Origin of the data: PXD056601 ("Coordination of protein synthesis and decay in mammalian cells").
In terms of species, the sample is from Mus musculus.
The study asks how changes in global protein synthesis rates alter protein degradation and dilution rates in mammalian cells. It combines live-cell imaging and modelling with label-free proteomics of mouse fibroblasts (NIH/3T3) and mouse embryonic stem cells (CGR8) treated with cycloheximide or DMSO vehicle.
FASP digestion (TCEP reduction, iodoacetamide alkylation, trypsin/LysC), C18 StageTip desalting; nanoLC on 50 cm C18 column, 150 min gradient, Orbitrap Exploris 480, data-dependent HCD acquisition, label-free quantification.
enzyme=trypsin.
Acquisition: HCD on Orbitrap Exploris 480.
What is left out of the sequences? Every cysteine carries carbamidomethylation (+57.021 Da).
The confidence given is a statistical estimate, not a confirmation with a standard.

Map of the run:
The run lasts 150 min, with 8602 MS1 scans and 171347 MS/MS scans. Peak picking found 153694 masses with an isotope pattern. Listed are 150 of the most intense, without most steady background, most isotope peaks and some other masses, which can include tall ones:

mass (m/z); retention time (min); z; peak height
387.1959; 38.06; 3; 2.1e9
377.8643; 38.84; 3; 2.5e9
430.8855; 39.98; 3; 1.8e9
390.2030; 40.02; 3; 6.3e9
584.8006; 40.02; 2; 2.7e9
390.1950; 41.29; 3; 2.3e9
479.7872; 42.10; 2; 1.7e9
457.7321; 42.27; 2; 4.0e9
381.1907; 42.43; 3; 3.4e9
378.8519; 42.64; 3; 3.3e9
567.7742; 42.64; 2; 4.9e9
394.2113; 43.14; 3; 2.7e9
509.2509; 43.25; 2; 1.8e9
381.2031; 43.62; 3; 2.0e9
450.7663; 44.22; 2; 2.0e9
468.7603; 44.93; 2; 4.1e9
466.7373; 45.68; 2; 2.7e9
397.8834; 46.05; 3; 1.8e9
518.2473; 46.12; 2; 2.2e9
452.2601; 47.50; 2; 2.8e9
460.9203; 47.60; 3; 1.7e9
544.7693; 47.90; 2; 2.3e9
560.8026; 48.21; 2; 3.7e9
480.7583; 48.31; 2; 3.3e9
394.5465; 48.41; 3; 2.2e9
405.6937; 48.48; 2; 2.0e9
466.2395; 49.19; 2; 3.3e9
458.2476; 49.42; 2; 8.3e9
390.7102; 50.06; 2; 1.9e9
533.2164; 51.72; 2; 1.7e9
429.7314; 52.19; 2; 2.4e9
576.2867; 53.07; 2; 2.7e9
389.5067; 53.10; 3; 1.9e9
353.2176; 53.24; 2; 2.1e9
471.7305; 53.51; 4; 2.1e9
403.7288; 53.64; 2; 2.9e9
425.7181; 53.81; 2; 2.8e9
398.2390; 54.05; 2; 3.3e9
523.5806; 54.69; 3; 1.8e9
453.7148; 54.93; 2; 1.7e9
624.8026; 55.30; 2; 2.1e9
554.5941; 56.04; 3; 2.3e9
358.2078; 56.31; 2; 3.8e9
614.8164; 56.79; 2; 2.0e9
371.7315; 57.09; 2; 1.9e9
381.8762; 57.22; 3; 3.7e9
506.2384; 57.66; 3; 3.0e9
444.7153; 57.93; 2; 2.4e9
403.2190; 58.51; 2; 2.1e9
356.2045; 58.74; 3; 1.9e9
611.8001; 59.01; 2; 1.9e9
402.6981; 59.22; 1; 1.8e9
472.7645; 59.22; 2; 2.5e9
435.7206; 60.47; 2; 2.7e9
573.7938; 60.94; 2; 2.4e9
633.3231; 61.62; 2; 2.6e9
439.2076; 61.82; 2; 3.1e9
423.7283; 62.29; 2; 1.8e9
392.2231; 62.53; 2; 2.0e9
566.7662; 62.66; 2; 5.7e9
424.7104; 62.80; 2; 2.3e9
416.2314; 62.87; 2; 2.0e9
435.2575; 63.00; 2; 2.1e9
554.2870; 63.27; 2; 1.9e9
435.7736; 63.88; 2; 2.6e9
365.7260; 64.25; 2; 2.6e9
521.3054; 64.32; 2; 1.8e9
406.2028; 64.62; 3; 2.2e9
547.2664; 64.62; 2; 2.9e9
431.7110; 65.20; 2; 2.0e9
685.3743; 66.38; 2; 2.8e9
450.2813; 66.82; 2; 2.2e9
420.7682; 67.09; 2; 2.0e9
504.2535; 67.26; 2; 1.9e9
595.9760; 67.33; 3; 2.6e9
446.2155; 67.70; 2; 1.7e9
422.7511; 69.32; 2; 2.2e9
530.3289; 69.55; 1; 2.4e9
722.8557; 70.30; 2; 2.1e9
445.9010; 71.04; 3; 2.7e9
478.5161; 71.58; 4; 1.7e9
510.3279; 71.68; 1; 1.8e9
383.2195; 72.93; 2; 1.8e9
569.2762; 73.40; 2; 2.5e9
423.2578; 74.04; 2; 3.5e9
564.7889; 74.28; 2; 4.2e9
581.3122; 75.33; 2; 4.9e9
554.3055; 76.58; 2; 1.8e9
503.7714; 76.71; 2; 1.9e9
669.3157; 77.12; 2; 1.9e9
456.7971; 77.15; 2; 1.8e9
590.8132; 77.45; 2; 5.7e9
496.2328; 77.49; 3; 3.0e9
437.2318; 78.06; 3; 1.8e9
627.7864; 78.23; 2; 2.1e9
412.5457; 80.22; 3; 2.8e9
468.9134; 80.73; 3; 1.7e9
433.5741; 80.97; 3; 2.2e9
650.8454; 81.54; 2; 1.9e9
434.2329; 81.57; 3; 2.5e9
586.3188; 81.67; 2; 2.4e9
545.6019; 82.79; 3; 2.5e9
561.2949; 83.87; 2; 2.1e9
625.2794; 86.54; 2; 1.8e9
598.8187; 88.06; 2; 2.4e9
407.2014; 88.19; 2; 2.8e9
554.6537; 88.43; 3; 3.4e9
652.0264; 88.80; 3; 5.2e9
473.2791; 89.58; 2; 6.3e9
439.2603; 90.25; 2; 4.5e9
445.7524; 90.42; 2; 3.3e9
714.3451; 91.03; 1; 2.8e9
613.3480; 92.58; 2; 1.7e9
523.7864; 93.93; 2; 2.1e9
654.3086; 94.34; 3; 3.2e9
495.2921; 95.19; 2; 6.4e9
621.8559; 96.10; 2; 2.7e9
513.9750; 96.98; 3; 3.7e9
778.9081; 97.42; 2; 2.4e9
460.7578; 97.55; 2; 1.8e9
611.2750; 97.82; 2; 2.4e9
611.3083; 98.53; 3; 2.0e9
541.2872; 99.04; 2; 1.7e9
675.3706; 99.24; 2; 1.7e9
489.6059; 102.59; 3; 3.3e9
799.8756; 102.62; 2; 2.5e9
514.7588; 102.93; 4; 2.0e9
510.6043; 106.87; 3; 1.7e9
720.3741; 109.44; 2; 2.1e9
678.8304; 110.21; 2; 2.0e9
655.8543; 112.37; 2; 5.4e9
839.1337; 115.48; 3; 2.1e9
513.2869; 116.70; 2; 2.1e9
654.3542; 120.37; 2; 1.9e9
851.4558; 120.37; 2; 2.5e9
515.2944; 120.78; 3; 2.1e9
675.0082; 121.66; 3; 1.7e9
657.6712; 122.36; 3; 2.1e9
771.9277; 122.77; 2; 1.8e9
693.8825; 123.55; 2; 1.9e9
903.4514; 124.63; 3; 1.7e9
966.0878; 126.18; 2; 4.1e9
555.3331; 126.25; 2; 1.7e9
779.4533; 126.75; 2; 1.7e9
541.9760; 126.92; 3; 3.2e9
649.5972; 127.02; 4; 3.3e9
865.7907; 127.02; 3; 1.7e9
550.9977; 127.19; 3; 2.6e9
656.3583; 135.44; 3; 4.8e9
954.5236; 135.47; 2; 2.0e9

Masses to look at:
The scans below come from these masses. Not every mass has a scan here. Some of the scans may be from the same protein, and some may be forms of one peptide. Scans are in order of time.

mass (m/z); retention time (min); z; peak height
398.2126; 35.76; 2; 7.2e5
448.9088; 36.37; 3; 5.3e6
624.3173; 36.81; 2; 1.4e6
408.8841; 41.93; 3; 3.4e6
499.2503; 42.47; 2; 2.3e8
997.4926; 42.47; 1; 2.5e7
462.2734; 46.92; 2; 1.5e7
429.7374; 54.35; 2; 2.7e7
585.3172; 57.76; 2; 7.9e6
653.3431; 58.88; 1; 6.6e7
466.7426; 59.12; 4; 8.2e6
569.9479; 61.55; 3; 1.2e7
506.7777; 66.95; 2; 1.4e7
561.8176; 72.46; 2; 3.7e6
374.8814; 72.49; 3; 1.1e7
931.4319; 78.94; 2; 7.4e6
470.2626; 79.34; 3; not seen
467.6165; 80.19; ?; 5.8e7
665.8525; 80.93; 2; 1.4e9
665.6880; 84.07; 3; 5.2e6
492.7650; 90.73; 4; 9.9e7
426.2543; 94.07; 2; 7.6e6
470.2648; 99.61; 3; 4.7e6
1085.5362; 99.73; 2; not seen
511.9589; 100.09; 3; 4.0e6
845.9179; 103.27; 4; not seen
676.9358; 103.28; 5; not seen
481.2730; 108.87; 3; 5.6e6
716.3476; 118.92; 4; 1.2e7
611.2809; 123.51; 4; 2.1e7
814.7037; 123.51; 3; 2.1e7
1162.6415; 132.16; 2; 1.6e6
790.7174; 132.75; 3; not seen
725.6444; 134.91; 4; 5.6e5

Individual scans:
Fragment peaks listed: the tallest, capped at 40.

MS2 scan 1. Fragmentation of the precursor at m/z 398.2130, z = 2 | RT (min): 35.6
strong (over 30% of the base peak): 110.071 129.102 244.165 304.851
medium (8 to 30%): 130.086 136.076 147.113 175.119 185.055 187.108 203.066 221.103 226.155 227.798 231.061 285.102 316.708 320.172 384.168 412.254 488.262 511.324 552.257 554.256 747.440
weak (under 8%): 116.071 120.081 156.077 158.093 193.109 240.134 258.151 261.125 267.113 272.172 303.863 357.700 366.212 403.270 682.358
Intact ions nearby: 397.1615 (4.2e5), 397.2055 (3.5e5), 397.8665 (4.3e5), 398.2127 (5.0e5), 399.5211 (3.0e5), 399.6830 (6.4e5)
Potential peptides:
* M[Oxidation]HVPAPK: confident, 99%
From: Ribosome biogenesis protein BOP1 (Bop1, P97452)
Assignments:
y1 147.113
y2 244.165
y4 412.254
y5 511.324
b2 285.102
b3 384.168
b5 552.257
y1-H2O 129.102
y1-NH3 130.086
y2-H2O 226.155
b2-CH4SO 221.103
b3-CH4SO 320.172
b5-CH4SO 488.262
prec-CH4SO++ 366.212
imm. H 110.071

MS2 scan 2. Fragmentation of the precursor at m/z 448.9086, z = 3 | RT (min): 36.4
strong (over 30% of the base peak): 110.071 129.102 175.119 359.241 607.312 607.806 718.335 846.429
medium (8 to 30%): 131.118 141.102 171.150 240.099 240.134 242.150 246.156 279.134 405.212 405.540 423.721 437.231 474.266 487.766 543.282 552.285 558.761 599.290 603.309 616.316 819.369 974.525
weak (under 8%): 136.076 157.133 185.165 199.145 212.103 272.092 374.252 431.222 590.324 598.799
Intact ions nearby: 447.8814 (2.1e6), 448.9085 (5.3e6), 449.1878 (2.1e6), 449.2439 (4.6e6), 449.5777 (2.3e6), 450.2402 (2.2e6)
Potential peptides:
* IQEKKDEDIAR: confident, 99%
From: Coiled-coil domain-containing protein 50 (Ccdc50, Q810U5)
Assignments:
y1 175.119
y2 246.156
y3 359.241
y4 474.266
y5 603.309
y6 718.335
y7 846.429
y7++ 423.721
y8 974.525
y8++ 487.766
y9++ 552.285
y10++ 616.316
b2 242.150
y9-H2O++ 543.282
y10-H2O++ 607.312
y10-NH3++ 607.806

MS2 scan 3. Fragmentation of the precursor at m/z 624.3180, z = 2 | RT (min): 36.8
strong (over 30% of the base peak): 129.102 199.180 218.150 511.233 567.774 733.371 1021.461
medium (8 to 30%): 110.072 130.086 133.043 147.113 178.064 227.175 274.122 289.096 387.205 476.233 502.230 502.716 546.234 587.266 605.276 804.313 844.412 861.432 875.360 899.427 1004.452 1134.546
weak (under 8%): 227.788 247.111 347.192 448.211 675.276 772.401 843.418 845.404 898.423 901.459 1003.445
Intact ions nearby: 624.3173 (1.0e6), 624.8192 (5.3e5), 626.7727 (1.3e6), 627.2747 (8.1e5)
Potential peptides:
* IICQKEEEAK: confident, 99%
From: AT-rich interactive domain-containing protein 2 (Arid2, E9Q7E2)
Assignments:
y1 147.113
y2 218.150
y3 347.192
y4 476.233
y5 605.276
y6 733.371
y7 861.432
y8 1021.461
y8++ 511.233
y9 1134.546
y9++ 567.774
b2 227.175
b3 387.205
b6 772.401
y1-H2O 129.102
y1-NH3 130.086
y5-H2O 587.266
y7-H2O 843.418
y8-H2O 1003.445
y8-H2O++ 502.230
y8-NH3++ 502.716
a2 199.180
int(IC) 274.122
int(CQ) 289.096
int(CQKE) 546.234
imm. C(cam) 133.043

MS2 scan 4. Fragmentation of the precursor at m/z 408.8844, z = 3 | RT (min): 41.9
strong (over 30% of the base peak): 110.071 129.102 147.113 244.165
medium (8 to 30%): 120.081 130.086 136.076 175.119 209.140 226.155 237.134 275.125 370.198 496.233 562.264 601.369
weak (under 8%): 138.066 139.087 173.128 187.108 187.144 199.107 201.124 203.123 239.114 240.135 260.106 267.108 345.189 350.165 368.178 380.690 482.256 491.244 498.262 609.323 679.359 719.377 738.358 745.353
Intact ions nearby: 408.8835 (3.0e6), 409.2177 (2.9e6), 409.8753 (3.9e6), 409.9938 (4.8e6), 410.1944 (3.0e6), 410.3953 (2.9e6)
Potential peptides:
* HVMQLEKDPK: confident, 99%
From: AT-rich interactive domain-containing protein 2 (Arid2, E9Q7E2)
Assignments:
y1 147.113
y2 244.165
b2 237.134
b3 368.178
b4 496.233
b6 738.358
b8++ 491.244
y1-H2O 129.102
y1-NH3 130.086
y2-H2O 226.155
b3-H2O 350.165
a2 209.140
int(MQ) 260.106
imm. H 110.071

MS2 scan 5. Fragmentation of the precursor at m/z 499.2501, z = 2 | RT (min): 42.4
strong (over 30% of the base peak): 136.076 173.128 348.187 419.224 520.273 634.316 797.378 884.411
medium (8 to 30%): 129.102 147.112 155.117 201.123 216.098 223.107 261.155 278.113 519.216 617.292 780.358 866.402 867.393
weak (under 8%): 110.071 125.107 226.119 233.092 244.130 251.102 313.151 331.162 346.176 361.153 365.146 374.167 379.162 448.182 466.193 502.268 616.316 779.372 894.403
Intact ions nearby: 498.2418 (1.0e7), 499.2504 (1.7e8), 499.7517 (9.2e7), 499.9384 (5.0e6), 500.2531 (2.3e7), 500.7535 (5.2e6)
Potential peptides:
* LSYNTASNK: confident, 99%
From: Large ribosomal subunit protein eL34 (Rpl34, Q9D1R9)
Assignments:
y1 147.112
y2 261.155
y3 348.187
y4 419.224
y5 520.273
y6 634.316
y7 797.378
y8 884.411
b2 201.123
y1-H2O 129.102
y2-NH3 244.130
y3-NH3 331.162
y6-NH3 617.292
y7-H2O 779.372
y7-NH3 780.358
y8-H2O 866.402
b3-H2O 346.176
a2 173.128
int(NT) 216.098
int(SY-CO) 223.107
int(SY-H2O) 233.092
int(SY) 251.102
int(YN) 278.113
int(SYN) 365.146
int(NTAS) 374.167
int(YNT) 379.162
int(SYNT) 466.193
imm. Y 136.076

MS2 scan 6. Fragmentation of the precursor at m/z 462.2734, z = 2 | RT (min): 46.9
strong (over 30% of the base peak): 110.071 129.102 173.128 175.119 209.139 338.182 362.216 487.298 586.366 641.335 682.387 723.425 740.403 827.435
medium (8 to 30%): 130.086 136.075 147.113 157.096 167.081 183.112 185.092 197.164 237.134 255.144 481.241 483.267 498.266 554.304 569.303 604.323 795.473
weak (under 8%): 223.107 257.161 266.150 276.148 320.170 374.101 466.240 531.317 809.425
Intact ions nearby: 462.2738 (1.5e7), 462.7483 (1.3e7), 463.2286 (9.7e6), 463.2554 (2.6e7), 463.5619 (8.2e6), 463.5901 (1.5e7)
Potential peptides:
* TVHVGGVVR: confident, 99%
From: Ribosome biogenesis protein BOP1 (Bop1, P97452)
Assignments:
y1 175.119
y5 487.298
y6 586.366
y7 723.425
y7++ 362.216
b3 338.182
b6++ 276.148
y2-NH3 257.161
b2-H2O 183.112
b3-H2O 320.170
a2 173.128
int(VG-CO) 129.102
int(VG) 157.096
int(VH-CO) 209.139
int(VH) 237.134
imm. H 110.071

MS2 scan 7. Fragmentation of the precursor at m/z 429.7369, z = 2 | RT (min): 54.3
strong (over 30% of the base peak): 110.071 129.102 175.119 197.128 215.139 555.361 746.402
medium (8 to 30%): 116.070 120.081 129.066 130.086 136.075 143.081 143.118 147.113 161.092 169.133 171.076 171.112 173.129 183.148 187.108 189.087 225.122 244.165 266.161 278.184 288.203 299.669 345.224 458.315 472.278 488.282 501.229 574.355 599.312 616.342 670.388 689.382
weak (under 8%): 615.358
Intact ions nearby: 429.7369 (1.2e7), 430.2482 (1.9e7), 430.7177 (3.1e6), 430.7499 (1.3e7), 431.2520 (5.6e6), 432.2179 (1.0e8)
Potential peptides:
* TSDPIAVR: confident, 99%
From: Small subunit processome component 20 homolog (Utp20, Q5XG71)
Assignments:
y1 175.119
y3 345.224
y5 555.361
y5++ 278.184
y6 670.388
b2 189.087
b2-H2O 171.076
a2 161.092

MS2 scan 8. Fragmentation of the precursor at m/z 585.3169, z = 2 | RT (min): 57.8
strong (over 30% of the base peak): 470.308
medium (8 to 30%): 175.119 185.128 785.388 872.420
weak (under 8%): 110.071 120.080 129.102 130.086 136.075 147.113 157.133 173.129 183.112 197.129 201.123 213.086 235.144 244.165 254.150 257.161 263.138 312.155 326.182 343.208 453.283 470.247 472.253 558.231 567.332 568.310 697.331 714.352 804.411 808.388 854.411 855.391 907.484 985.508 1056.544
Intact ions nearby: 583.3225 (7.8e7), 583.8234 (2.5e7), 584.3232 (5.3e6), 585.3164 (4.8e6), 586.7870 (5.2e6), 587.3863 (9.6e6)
Potential peptides:
* LAISAQNEPAR: confident, 99%
From: Small subunit processome component 20 homolog (Utp20, Q5XG71)
Assignments:
y1 175.119
y3 343.208
y4 472.253
y6 714.352
y7 785.388
y8 872.420
y9 985.508
y10 1056.544
b2 185.128
y3-NH3 326.182
y6-NH3 697.331
y8-H2O 854.411
y8-NH3 855.391
a2 157.133

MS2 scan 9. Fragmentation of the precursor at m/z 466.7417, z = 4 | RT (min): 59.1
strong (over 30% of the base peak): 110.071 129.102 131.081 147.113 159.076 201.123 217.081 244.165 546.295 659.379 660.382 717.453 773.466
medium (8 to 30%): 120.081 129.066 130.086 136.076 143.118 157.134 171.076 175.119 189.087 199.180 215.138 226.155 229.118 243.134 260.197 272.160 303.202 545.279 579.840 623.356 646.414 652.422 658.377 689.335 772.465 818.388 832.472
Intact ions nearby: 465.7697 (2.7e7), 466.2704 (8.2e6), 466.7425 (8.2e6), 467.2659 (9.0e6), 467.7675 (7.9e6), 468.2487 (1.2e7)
Potential peptides:
* VEDSTSSGQAHIHVIGVK: fairly confident, 90%
From: AT-rich interactive domain-containing protein 2 (Arid2, E9Q7E2)
Assignments:
y1 147.113
y3 303.202
y11++ 579.840
y12++ 623.356
b2 229.118
y1-H2O 129.102
y1-NH3 130.086
a2 201.123
imm. H 110.071

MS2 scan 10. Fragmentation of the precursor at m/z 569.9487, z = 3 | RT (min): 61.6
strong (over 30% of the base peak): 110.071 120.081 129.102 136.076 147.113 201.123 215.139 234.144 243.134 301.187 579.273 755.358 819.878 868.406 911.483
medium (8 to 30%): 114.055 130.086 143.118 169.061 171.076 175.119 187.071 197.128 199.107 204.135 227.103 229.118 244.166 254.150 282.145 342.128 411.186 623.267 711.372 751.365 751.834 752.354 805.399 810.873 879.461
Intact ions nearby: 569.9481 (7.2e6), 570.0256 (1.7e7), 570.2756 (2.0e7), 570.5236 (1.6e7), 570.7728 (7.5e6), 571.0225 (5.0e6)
Potential peptides:
* [Acetyl]-AGACGKPHMSPASLPGK: fairly confident, 90%
From: Ribosome biogenesis protein BOP1 (Bop1, P97452)
Assignments:
y1 147.113
y2 204.135
y3 301.187
b1 114.055
b2 171.076
b8++ 411.186
y1-H2O 129.102
y1-NH3 130.086
imm. H 110.071

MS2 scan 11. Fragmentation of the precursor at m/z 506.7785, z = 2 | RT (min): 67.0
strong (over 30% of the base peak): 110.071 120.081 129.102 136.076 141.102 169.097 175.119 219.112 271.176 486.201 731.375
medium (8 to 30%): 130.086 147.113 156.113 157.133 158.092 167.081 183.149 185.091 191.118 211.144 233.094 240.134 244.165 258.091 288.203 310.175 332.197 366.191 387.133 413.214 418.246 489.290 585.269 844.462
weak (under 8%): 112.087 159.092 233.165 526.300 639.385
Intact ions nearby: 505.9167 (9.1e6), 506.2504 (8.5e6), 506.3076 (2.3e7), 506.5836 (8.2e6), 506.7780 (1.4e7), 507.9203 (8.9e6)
Potential peptides:
* APIPCEVVK: fairly confident, 90%
From: AT-rich interactive domain-containing protein 2 (Arid2, E9Q7E2)
Assignments:
y1 147.113
y6 731.375
y6++ 366.191
y7 844.462
b2 169.097
y1-H2O 129.102
y1-NH3 130.086
a2 141.102
int(PCE) 387.133
int(PCEV) 486.201
int(PCEVV) 585.269

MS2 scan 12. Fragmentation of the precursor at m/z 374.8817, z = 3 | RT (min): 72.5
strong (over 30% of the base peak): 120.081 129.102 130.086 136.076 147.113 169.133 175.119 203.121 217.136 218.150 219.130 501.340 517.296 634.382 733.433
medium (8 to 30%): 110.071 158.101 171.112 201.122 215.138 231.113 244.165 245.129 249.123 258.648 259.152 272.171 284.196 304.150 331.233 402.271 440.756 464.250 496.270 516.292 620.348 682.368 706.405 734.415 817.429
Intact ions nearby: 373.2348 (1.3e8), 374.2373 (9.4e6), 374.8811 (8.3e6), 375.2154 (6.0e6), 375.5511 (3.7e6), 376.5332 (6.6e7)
Potential peptides:
* IEFLRPGYK: confident, 99%
From: Small subunit processome component 20 homolog (Utp20, Q5XG71)
Assignments:
y1 147.113
y4 464.250
y5 620.348
y6 733.433
y7++ 440.756
y1-H2O 129.102
y1-NH3 130.086
y8-H2O++ 496.270
a2 215.138
imm. F 120.081
imm. Y 136.076

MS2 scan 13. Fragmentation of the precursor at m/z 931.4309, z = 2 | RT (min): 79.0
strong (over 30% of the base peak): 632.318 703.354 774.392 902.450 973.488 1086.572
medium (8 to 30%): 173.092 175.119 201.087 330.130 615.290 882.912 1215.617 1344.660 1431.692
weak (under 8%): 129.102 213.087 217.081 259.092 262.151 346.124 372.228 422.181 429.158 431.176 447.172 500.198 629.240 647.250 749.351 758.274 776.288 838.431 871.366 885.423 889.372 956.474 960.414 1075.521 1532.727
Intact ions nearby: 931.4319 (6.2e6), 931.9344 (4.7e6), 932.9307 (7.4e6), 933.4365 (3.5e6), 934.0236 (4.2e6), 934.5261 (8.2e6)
Potential peptides:
* AEETSEELAQAAPLCSR: confident, 99%
From: Ribosome biogenesis protein BOP1 (Bop1, P97452)
Assignments:
y1 175.119
y2 262.151
y3 422.181
y5 632.318
y6 703.354
y7 774.392
y8 902.450
y9 973.488
y10 1086.572
y11 1215.617
y12 1344.660
y13 1431.692
y14 1532.727
b2 201.087
b3 330.130
b4 431.176
b6 647.250
b7 776.288
b8 889.372
b9 960.414
y5-NH3 615.290
y8-NH3 885.423
b5-H2O 500.198
b6-H2O 629.240
b8-H2O 871.366
a2 173.092
int(SE) 217.081
int(EE) 259.092
int(SEE) 346.124
int(EETS) 447.172

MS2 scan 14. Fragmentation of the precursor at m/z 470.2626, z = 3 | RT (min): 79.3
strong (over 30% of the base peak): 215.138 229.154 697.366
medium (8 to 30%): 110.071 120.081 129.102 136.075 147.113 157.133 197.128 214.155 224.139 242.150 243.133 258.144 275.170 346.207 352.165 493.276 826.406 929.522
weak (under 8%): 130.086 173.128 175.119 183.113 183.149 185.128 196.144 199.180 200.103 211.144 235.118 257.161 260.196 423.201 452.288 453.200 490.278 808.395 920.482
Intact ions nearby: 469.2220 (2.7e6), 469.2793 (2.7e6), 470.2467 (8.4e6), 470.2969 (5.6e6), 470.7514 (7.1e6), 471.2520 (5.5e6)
Potential peptides:
* AIASHPSAALMALR: leaning, 75%
From: AT-rich interactive domain-containing protein 2 (Arid2, E9Q7E2), if the peptide is right
Assignments:
y1 175.119
y4 490.278
y9 929.522
b2 185.128
a2 157.133
imm. H 110.071
Likely interfering peptide: LEGFFAQK, 2+, precursor 470.25. Ions: y1 147.113, b2 243.133, y2 275.170, y3 346.207, y4 493.276, y6 697.366, y7 826.406

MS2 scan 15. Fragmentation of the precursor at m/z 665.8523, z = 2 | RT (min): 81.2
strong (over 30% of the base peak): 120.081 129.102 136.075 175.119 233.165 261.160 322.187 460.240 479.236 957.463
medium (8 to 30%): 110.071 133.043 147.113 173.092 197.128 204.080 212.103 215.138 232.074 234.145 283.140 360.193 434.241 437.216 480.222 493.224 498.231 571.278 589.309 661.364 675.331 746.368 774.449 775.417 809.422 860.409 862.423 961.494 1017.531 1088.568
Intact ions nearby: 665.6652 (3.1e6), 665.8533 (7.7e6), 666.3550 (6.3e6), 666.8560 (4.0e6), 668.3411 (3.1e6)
Potential peptides:
* FLIPNASQPESK: confident, 99%
From: 14-3-3 protein zeta/delta (Ywhaz, P63101)
Assignments:
y1 147.113
y2 234.145
y4 460.240
y6 675.331
y7 746.368
y8 860.409
y9 957.463
y9++ 479.236
b2 261.160
y1-H2O 129.102
y5-NH3 571.278
a2 233.165
int(PN) 212.103
int(PNA) 283.140
int(PNASQ) 498.231
imm. F 120.081

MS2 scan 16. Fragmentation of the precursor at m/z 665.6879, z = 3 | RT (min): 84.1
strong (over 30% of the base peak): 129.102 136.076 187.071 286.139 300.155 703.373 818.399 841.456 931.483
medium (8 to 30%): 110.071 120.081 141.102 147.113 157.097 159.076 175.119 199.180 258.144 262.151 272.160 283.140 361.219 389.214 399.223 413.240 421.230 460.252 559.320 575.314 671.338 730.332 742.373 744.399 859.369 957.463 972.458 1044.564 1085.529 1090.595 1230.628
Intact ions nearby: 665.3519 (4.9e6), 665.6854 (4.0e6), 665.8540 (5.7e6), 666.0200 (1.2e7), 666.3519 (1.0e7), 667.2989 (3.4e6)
Potential peptides:
* DALLAGLKQDEPGQVANQK: confident, 99%
From: AT-rich interactive domain-containing protein 2 (Arid2, E9Q7E2)
Assignments:
y1 147.113
y3 389.214
y4 460.252
y5 559.320
y7 744.399
y8 841.456
y8++ 421.230
y10 1085.529
y12++ 671.338
b2 187.071
b3 300.155
b4 413.240
y1-H2O 129.102
y2-NH3 258.144
a2 159.076
a3 272.160
int(PGQ) 283.140
Likely interfering peptide: VGELLDQDVVSR, 2+, precursor 665.35. Ions: b2 157.097, y1 175.119, y2 262.151, b3 286.139, y3 361.219, b4 399.223, y5 575.314, y6 703.373, y7 818.399, y8 931.483, y9 1044.564, y11 1230.628

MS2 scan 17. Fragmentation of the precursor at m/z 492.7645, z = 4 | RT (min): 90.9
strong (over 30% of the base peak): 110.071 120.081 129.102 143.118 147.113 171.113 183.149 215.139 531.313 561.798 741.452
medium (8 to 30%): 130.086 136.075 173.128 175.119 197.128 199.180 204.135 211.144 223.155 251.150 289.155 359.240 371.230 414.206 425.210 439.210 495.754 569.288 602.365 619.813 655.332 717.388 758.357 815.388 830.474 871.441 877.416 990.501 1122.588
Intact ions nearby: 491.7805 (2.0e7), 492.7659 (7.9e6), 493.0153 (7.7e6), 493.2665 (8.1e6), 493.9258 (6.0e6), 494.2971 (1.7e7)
Potential peptides:
* LGSSSLTSIPEEVREHVK: tentative, 60%
From: SCY1-like protein 2 (Scyl2, Q8CFE4), if the peptide is right
Assignments:
y1 147.113
y9 1122.588
y9++ 561.798
b2 171.113
y1-H2O 129.102
y1-NH3 130.086
b5-H2O 414.206
a2 143.118
imm. H 110.071

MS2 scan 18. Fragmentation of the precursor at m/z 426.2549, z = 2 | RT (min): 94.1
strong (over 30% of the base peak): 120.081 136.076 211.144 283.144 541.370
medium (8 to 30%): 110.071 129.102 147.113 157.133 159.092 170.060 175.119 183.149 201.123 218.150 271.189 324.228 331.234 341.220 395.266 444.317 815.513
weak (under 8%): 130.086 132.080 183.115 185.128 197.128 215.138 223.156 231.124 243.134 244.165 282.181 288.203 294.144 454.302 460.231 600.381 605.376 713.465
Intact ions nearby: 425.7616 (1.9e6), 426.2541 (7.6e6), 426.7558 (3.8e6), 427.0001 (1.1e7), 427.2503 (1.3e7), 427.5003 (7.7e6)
Potential peptides:
* YFPLLAK: confident, 99%
From: Small subunit processome component 20 homolog (Utp20, Q5XG71)
Assignments:
y1 147.113
y2 218.150
y3 331.234
y4 444.317
y5 541.370
y5++ 271.189
y1-H2O 129.102
y1-NH3 130.086
y2-NH3 201.123
a2 283.144
int(LA-CO) 157.133
int(PL-CO) 183.149
int(LA) 185.128
int(PL) 211.144
int(PLL) 324.228
int(PLLA) 395.266
imm. F 120.081
imm. Y 136.076

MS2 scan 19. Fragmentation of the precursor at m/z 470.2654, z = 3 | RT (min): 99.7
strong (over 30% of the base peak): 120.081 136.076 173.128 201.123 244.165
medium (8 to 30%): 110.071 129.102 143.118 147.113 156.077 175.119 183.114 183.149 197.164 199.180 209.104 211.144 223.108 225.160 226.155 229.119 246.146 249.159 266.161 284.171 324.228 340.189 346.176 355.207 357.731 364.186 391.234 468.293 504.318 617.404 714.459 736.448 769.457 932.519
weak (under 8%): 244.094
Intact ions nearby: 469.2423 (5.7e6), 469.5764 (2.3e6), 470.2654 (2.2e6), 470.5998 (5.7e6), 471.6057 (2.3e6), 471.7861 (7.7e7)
Potential peptides:
* IYSLYSTLLAHK: fairly confident, 95%
From: Small subunit processome component 20 homolog (Utp20, Q5XG71)
Assignments:
y1 147.113
y2 284.171
y3 355.207
y4 468.293
y7 769.457
y8 932.519
b3 364.186
y1-H2O 129.102
y2-H2O 266.161
b3-H2O 346.176
a2 249.159
imm. H 110.071
imm. Y 136.076

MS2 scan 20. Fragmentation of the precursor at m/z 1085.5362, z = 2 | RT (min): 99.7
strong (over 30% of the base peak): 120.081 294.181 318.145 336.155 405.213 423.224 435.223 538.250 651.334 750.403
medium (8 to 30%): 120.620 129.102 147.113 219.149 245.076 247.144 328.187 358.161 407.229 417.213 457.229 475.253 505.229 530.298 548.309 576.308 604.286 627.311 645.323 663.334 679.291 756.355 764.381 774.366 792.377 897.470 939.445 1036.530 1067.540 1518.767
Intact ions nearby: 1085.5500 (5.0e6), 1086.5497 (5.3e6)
Potential peptides:
* GIVDQ[Deamidated]SQQAYQEAFEISKK: doubtful, 10%
* GIVDQSQQ[Deamidated]AYQEAFEISKK: doubtful, 10%
* HPLYQKHQEALEM[Oxidation]ISNSK picked at isotope +1: doubtful, 10%
* GIVDQSQ[Deamidated]QAYQEAFEISKK: doubtful, 5%
From: 14-3-3 protein zeta/delta (Ywhaz, P63101), if the peptide is right
Assignments (top candidate):
y1 147.113
y1-H2O 129.102
imm. F 120.081

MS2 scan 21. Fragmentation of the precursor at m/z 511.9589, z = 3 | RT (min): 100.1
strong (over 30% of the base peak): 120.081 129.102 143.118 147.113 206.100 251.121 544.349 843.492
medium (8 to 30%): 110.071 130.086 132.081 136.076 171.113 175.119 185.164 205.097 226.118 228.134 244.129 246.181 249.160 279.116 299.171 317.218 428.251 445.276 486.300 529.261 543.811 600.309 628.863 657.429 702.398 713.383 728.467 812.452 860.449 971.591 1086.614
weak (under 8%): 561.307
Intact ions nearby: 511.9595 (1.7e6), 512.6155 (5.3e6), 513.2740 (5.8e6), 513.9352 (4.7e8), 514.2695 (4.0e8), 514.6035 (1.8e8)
Potential peptides:
* VLYLLELESGNKR: tentative, 60%
From: Small subunit processome component 20 homolog (Utp20, Q5XG71), if the peptide is right
Assignments:
y1 175.119
y5 561.307
a2 185.164
imm. Y 136.076
Likely interfering peptide: MFGIDKDAIVQAVK, 3+, precursor 512.28. Ions: y1 147.113, y2 246.181, b2 279.116, y3 317.218, y4 445.276, y5 544.349, y6 657.429, y7 728.467, y8 843.492, y9 971.591, y10 1086.614

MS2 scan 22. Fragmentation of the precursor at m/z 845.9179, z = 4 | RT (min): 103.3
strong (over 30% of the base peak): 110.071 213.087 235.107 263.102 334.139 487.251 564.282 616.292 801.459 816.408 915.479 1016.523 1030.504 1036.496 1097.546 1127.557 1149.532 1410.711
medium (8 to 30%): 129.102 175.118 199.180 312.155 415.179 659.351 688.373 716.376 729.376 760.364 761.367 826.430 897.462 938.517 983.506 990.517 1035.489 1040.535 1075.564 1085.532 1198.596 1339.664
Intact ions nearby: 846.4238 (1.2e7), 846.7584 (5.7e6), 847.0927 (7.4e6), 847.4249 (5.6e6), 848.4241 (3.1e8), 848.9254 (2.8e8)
Potential peptides:
* DFAVLEDHTLAHSLQEQEIEHHLASNIQR: fairly confident, 90%
From: Coiled-coil domain-containing protein 50 (Ccdc50, Q810U5)
Assignments:
y1 175.118
y6 688.373
y7 801.459
y8 938.517
y9 1075.564
y11++ 659.351
y17++ 1016.523
b2 263.102
b3 334.139
a2 235.107
prec+++ 1127.557
imm. H 110.071

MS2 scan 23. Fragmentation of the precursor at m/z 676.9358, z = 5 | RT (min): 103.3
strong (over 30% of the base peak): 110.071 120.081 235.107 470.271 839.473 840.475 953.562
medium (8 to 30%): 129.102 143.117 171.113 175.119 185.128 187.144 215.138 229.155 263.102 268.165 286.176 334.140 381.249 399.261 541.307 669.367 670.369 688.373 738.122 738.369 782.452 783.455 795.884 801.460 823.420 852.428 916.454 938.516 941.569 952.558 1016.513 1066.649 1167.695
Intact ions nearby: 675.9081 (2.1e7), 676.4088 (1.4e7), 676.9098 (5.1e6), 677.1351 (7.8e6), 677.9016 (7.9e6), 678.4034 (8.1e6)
Same neutral mass as scan 22, in a different charge state and at about the same time. Shared peaks include scan 22's b2, b3, y1, y6, y7, y8 and y17++.
Potential peptides:
* DFAVLEDHTLAHSLQEQEIEHHLASNIQR: fairly confident, 90%
From: Coiled-coil domain-containing protein 50 (Ccdc50, Q810U5)
Assignments:
y1 175.119
y6 688.373
y7 801.460
y8 938.516
y14++ 852.428
y15++ 916.454
y17++ 1016.513
b2 263.102
b3 334.140
y6-H2O 670.369
a2 235.107
imm. H 110.071
imm. F 120.081
Likely interfering peptide: LATLLGLQAPPTR, 2+, precursor 675.91. Ions: b2 185.128, b3 286.176, b4 399.261, y4 470.271, y5 541.307, y6 669.367, y7 782.452, y8 839.473, y9 952.558

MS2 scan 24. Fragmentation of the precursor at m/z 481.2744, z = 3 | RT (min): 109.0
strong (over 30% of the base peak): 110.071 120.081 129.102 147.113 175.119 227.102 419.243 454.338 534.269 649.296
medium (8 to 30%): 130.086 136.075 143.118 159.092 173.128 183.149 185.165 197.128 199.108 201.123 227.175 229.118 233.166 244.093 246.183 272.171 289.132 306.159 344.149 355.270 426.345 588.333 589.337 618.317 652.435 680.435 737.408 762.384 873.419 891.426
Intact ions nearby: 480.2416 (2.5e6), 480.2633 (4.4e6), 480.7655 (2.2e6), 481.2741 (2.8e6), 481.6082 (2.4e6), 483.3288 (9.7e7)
Potential peptides:
* KLLVPEIDDIMR: confident, 99%
From: Small subunit processome component 20 homolog (Utp20, Q5XG71)
Assignments:
y1 175.119
y2 306.159
y3 419.243
y4 534.269
y5 649.296
y6 762.384
y7 891.426
b3 355.270
b4 454.338
b6 680.435
y2-NH3 289.132
y7-H2O 873.419
a4 426.345
a6 652.435
int(VP) 197.128
int(PE-CO) 199.108
int(ID-CO) 201.123
int(PE) 227.102
int(LL) 227.175
int(ID) 229.118

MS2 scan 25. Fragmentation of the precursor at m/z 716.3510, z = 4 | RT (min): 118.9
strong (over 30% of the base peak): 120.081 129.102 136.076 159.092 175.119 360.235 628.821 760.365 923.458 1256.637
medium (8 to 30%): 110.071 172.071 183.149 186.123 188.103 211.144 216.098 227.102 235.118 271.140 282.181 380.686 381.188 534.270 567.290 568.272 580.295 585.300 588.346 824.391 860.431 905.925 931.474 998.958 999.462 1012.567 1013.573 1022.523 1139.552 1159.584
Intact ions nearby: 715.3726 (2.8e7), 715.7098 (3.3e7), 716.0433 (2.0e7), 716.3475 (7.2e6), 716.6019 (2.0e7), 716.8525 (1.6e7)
Potential peptides:
* NTVGNVPLAWYDEFPHVGYDLDGKR: confident, 99%
From: Ribosome biogenesis protein BOP1 (Bop1, P97452)
Assignments:
y1 175.119
y3 360.235
y4+++ 159.092
y5 588.346
y8 923.458
y9 1022.523
y10 1159.584
y10++ 580.295
y11 1256.637
y11++ 628.821
y14++ 824.391
y15++ 905.925
y16++ 998.958
y19++ 1139.552
b2 216.098
b6 585.300
b6-H2O 567.290
b6-NH3 568.272
a2 188.103
int(GN) 172.071
int(PL-CO) 183.149
int(GK) 186.123
int(PL) 211.144
int(PH) 235.118
int(VGN) 271.140
int(PLA) 282.181
int(LAWY) 534.270
imm. H 110.071
imm. F 120.081
imm. Y 136.076
y16++ isotope 999.462

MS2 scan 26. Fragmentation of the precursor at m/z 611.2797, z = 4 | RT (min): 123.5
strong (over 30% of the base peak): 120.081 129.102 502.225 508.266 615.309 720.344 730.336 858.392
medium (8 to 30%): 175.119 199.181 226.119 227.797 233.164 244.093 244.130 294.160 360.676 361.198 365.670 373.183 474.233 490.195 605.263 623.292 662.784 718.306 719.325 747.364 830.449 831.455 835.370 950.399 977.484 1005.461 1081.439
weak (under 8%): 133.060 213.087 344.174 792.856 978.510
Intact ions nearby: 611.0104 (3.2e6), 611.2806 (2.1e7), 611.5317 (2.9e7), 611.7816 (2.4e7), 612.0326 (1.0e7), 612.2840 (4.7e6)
Potential peptides:
* TRDELDQFLDKMDDPDFWR: confident, 99%
From: Ribosome biogenesis protein BOP1 (Bop1, P97452)
Assignments:
y1 175.119
y2 361.198
y3 508.266
y4 623.292
y5 720.344
y5++ 360.676
y6 835.370
y7 950.399
y8 1081.439
y10++ 662.784
y11++ 719.325
y12++ 792.856
b3 373.183
b4 502.225
b5 615.309
b6 730.336
b6++ 365.670
b7 858.392
b8 1005.461
y2-NH3 344.174
a4 474.233
int(DP) 213.087
int(DQ) 244.093
int(DK) 244.130
int(DKMD) 490.195
imm. F 120.081

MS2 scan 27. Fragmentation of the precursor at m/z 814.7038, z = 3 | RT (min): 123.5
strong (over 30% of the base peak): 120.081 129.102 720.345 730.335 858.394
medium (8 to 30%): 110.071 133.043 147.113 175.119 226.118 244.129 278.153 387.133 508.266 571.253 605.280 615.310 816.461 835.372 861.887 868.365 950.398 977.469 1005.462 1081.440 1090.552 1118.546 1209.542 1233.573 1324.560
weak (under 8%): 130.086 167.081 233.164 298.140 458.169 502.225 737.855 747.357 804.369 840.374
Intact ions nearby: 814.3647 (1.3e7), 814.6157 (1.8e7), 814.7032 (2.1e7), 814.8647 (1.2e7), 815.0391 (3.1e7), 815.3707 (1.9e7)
Same neutral mass as scan 26, in a different charge state and at about the same time. The peaks in common include that scan's b7, b8, y1, y3, y5, y6, y7 and y8.
Potential peptides:
* TRDELDQFLDKMDDPDFWR: confident, 99%
From: Ribosome biogenesis protein BOP1 (Bop1, P97452)
Assignments:
y1 175.119
y3 508.266
y5 720.345
y6 835.372
y7 950.398
y8 1081.440
y9 1209.542
y10 1324.560
b4 502.225
b5 615.310
b6 730.335
b7 858.394
b8 1005.462
b9 1118.546
b10 1233.573
b13++ 804.369
b14++ 861.887
y4-H2O 605.280
b12-H2O++ 737.855
a8 977.469
a9 1090.552
int(DK) 244.129
imm. F 120.081

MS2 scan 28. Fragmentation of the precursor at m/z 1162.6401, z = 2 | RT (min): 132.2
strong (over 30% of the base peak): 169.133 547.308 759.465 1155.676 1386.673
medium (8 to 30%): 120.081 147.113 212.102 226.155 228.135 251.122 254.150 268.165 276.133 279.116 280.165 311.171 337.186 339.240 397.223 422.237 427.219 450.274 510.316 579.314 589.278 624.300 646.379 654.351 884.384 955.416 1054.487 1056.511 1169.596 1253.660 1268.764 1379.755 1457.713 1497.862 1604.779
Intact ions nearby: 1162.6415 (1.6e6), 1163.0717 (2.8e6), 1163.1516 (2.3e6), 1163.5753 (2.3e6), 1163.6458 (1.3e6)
Potential peptides:
* LGPVTETETQLPWILVGETLK: fairly confident, 90%
From: Small subunit processome component 20 homolog (Utp20, Q5XG71)
Assignments:
y1 147.113
y5 547.308
y6 646.379
y7 759.465
y10 1155.676
y11 1268.764
y13 1497.862
b3 268.165
b10 1056.511
b11 1169.596
b5-H2O 450.274
b6-H2O 579.314
int(GPV) 254.150
int(LPW) 397.223
int(PVTE) 427.219

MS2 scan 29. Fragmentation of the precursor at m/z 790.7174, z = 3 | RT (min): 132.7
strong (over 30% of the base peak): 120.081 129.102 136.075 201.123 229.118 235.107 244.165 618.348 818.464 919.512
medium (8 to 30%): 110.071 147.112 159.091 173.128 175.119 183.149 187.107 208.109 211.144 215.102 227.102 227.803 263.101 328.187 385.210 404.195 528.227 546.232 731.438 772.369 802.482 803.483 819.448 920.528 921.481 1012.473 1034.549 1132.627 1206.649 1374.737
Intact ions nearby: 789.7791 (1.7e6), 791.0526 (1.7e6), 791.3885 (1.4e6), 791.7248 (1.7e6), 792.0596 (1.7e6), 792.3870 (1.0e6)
Potential peptides:
* DLTDTLMENMSSLTSLSVSTPK: fairly confident, 90%
From: SCY1-like protein 2 (Scyl2, Q8CFE4)
Assignments:
y1 147.112
y2 244.165
y6 618.348
y7 731.438
y8 818.464
y9 919.512
y12 1206.649
b2 229.118
b5 546.232
y1-H2O 129.102
y3-NH3 328.187
y19-NH3++ 1012.473
b5-H2O 528.227
b7-H2O 772.369
a2 201.123
int(VSTP) 385.210

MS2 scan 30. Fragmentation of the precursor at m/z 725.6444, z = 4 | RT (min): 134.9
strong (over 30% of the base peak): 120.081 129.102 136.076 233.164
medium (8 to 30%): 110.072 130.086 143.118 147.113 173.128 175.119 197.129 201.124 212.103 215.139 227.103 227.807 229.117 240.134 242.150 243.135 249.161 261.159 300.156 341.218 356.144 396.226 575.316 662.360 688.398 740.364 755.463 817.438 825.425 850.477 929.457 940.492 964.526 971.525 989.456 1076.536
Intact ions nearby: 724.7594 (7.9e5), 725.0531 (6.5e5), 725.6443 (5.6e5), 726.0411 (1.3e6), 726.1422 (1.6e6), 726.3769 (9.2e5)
Potential peptides:
* FLAGTQPEEIQLFLDLLSEPVKHFK: tentative, 60%
From: Small subunit processome component 20 homolog (Utp20, Q5XG71), if the peptide is right
Assignments:
y1 147.113
y6 755.463
y8 971.525
b2 261.159
y1-H2O 129.102
y1-NH3 130.086
a2 233.164
int(LAG) 242.150
int(PEE) 356.144
imm. H 110.072
imm. F 120.081

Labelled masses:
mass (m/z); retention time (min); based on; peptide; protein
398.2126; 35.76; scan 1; M[Oxidation]HVPAPK; Bop1
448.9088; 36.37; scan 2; IQEKKDEDIAR; Ccdc50
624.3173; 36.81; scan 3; IICQKEEEAK; Arid2
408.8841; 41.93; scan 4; HVMQLEKDPK; Arid2
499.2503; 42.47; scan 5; LSYNTASNK; Rpl34
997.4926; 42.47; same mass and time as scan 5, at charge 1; LSYNTASNK; Rpl34
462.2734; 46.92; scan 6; TVHVGGVVR; Bop1
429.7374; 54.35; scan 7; TSDPIAVR; Utp20
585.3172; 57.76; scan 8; LAISAQNEPAR; Utp20
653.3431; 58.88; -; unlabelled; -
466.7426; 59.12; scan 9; VEDSTSSGQAHIHVIGVK; Arid2
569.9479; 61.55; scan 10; [Acetyl]-AGACGKPHMSPASLPGK; Bop1
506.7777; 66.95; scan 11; APIPCEVVK; Arid2
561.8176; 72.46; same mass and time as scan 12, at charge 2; IEFLRPGYK; Utp20
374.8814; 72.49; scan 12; IEFLRPGYK; Utp20
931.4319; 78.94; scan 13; AEETSEELAQAAPLCSR; Bop1
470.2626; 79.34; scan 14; AIASHPSAALMALR (uncertain); Arid2, if the peptide is right
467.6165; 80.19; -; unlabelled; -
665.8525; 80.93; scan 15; FLIPNASQPESK; Ywhaz
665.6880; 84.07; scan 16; DALLAGLKQDEPGQVANQK; Arid2
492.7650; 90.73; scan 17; LGSSSLTSIPEEVREHVK (uncertain); Scyl2, if the peptide is right
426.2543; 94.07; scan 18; YFPLLAK; Utp20
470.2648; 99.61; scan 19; IYSLYSTLLAHK; Utp20
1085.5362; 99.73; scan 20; GIVDQ[Deamidated]SQQAYQEAFEISKK (only a guess); Ywhaz, if the peptide is right
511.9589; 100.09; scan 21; VLYLLELESGNKR (uncertain); Utp20, if the peptide is right
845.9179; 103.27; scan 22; DFAVLEDHTLAHSLQEQEIEHHLASNIQR; Ccdc50
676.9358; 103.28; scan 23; DFAVLEDHTLAHSLQEQEIEHHLASNIQR; Ccdc50
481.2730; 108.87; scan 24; KLLVPEIDDIMR; Utp20
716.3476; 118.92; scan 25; NTVGNVPLAWYDEFPHVGYDLDGKR; Bop1
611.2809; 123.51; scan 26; TRDELDQFLDKMDDPDFWR; Bop1
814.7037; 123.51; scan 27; TRDELDQFLDKMDDPDFWR; Bop1
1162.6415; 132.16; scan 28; LGPVTETETQLPWILVGETLK; Utp20
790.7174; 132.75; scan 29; DLTDTLMENMSSLTSLSVSTPK; Scyl2
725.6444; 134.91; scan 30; FLAGTQPEEIQLFLDLLSEPVKHFK (uncertain); Utp20, if the peptide is right

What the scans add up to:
- Scans 1, 6, 10, 13, 25, 26 and 27: 6 peptides of Ribosome biogenesis protein BOP1 (Bop1, P97452). These scans cover residues 2-18, 80-96, 120-144, 151-169, 284-290 and 436-444 of its 732 residues.
- Scans 2, 22 and 23: 2 peptides of Coiled-coil domain-containing protein 50 (Ccdc50, Q810U5). These scans cover residues 20-48 and 104-114 of its 305 residues.
- Scans 3, 4, 9, 11 and 16: 5 peptides of AT-rich interactive domain-containing protein 2 (Arid2, E9Q7E2). These scans cover residues 189-198, 583-600, 707-715, 1236-1245 and 1688-1706 of its 1828 residues. Scan 14 may belong here too.
- Scans 7, 8, 12, 18, 19, 24 and 28: 7 peptides of Small subunit processome component 20 homolog (Utp20, Q5XG71). These scans cover residues 170-181, 254-274, 1216-1222, 2235-2246, 2251-2261, 2512-2519 and 2764-2772 of its 2788 residues. Scans 21 and 30 may belong here too.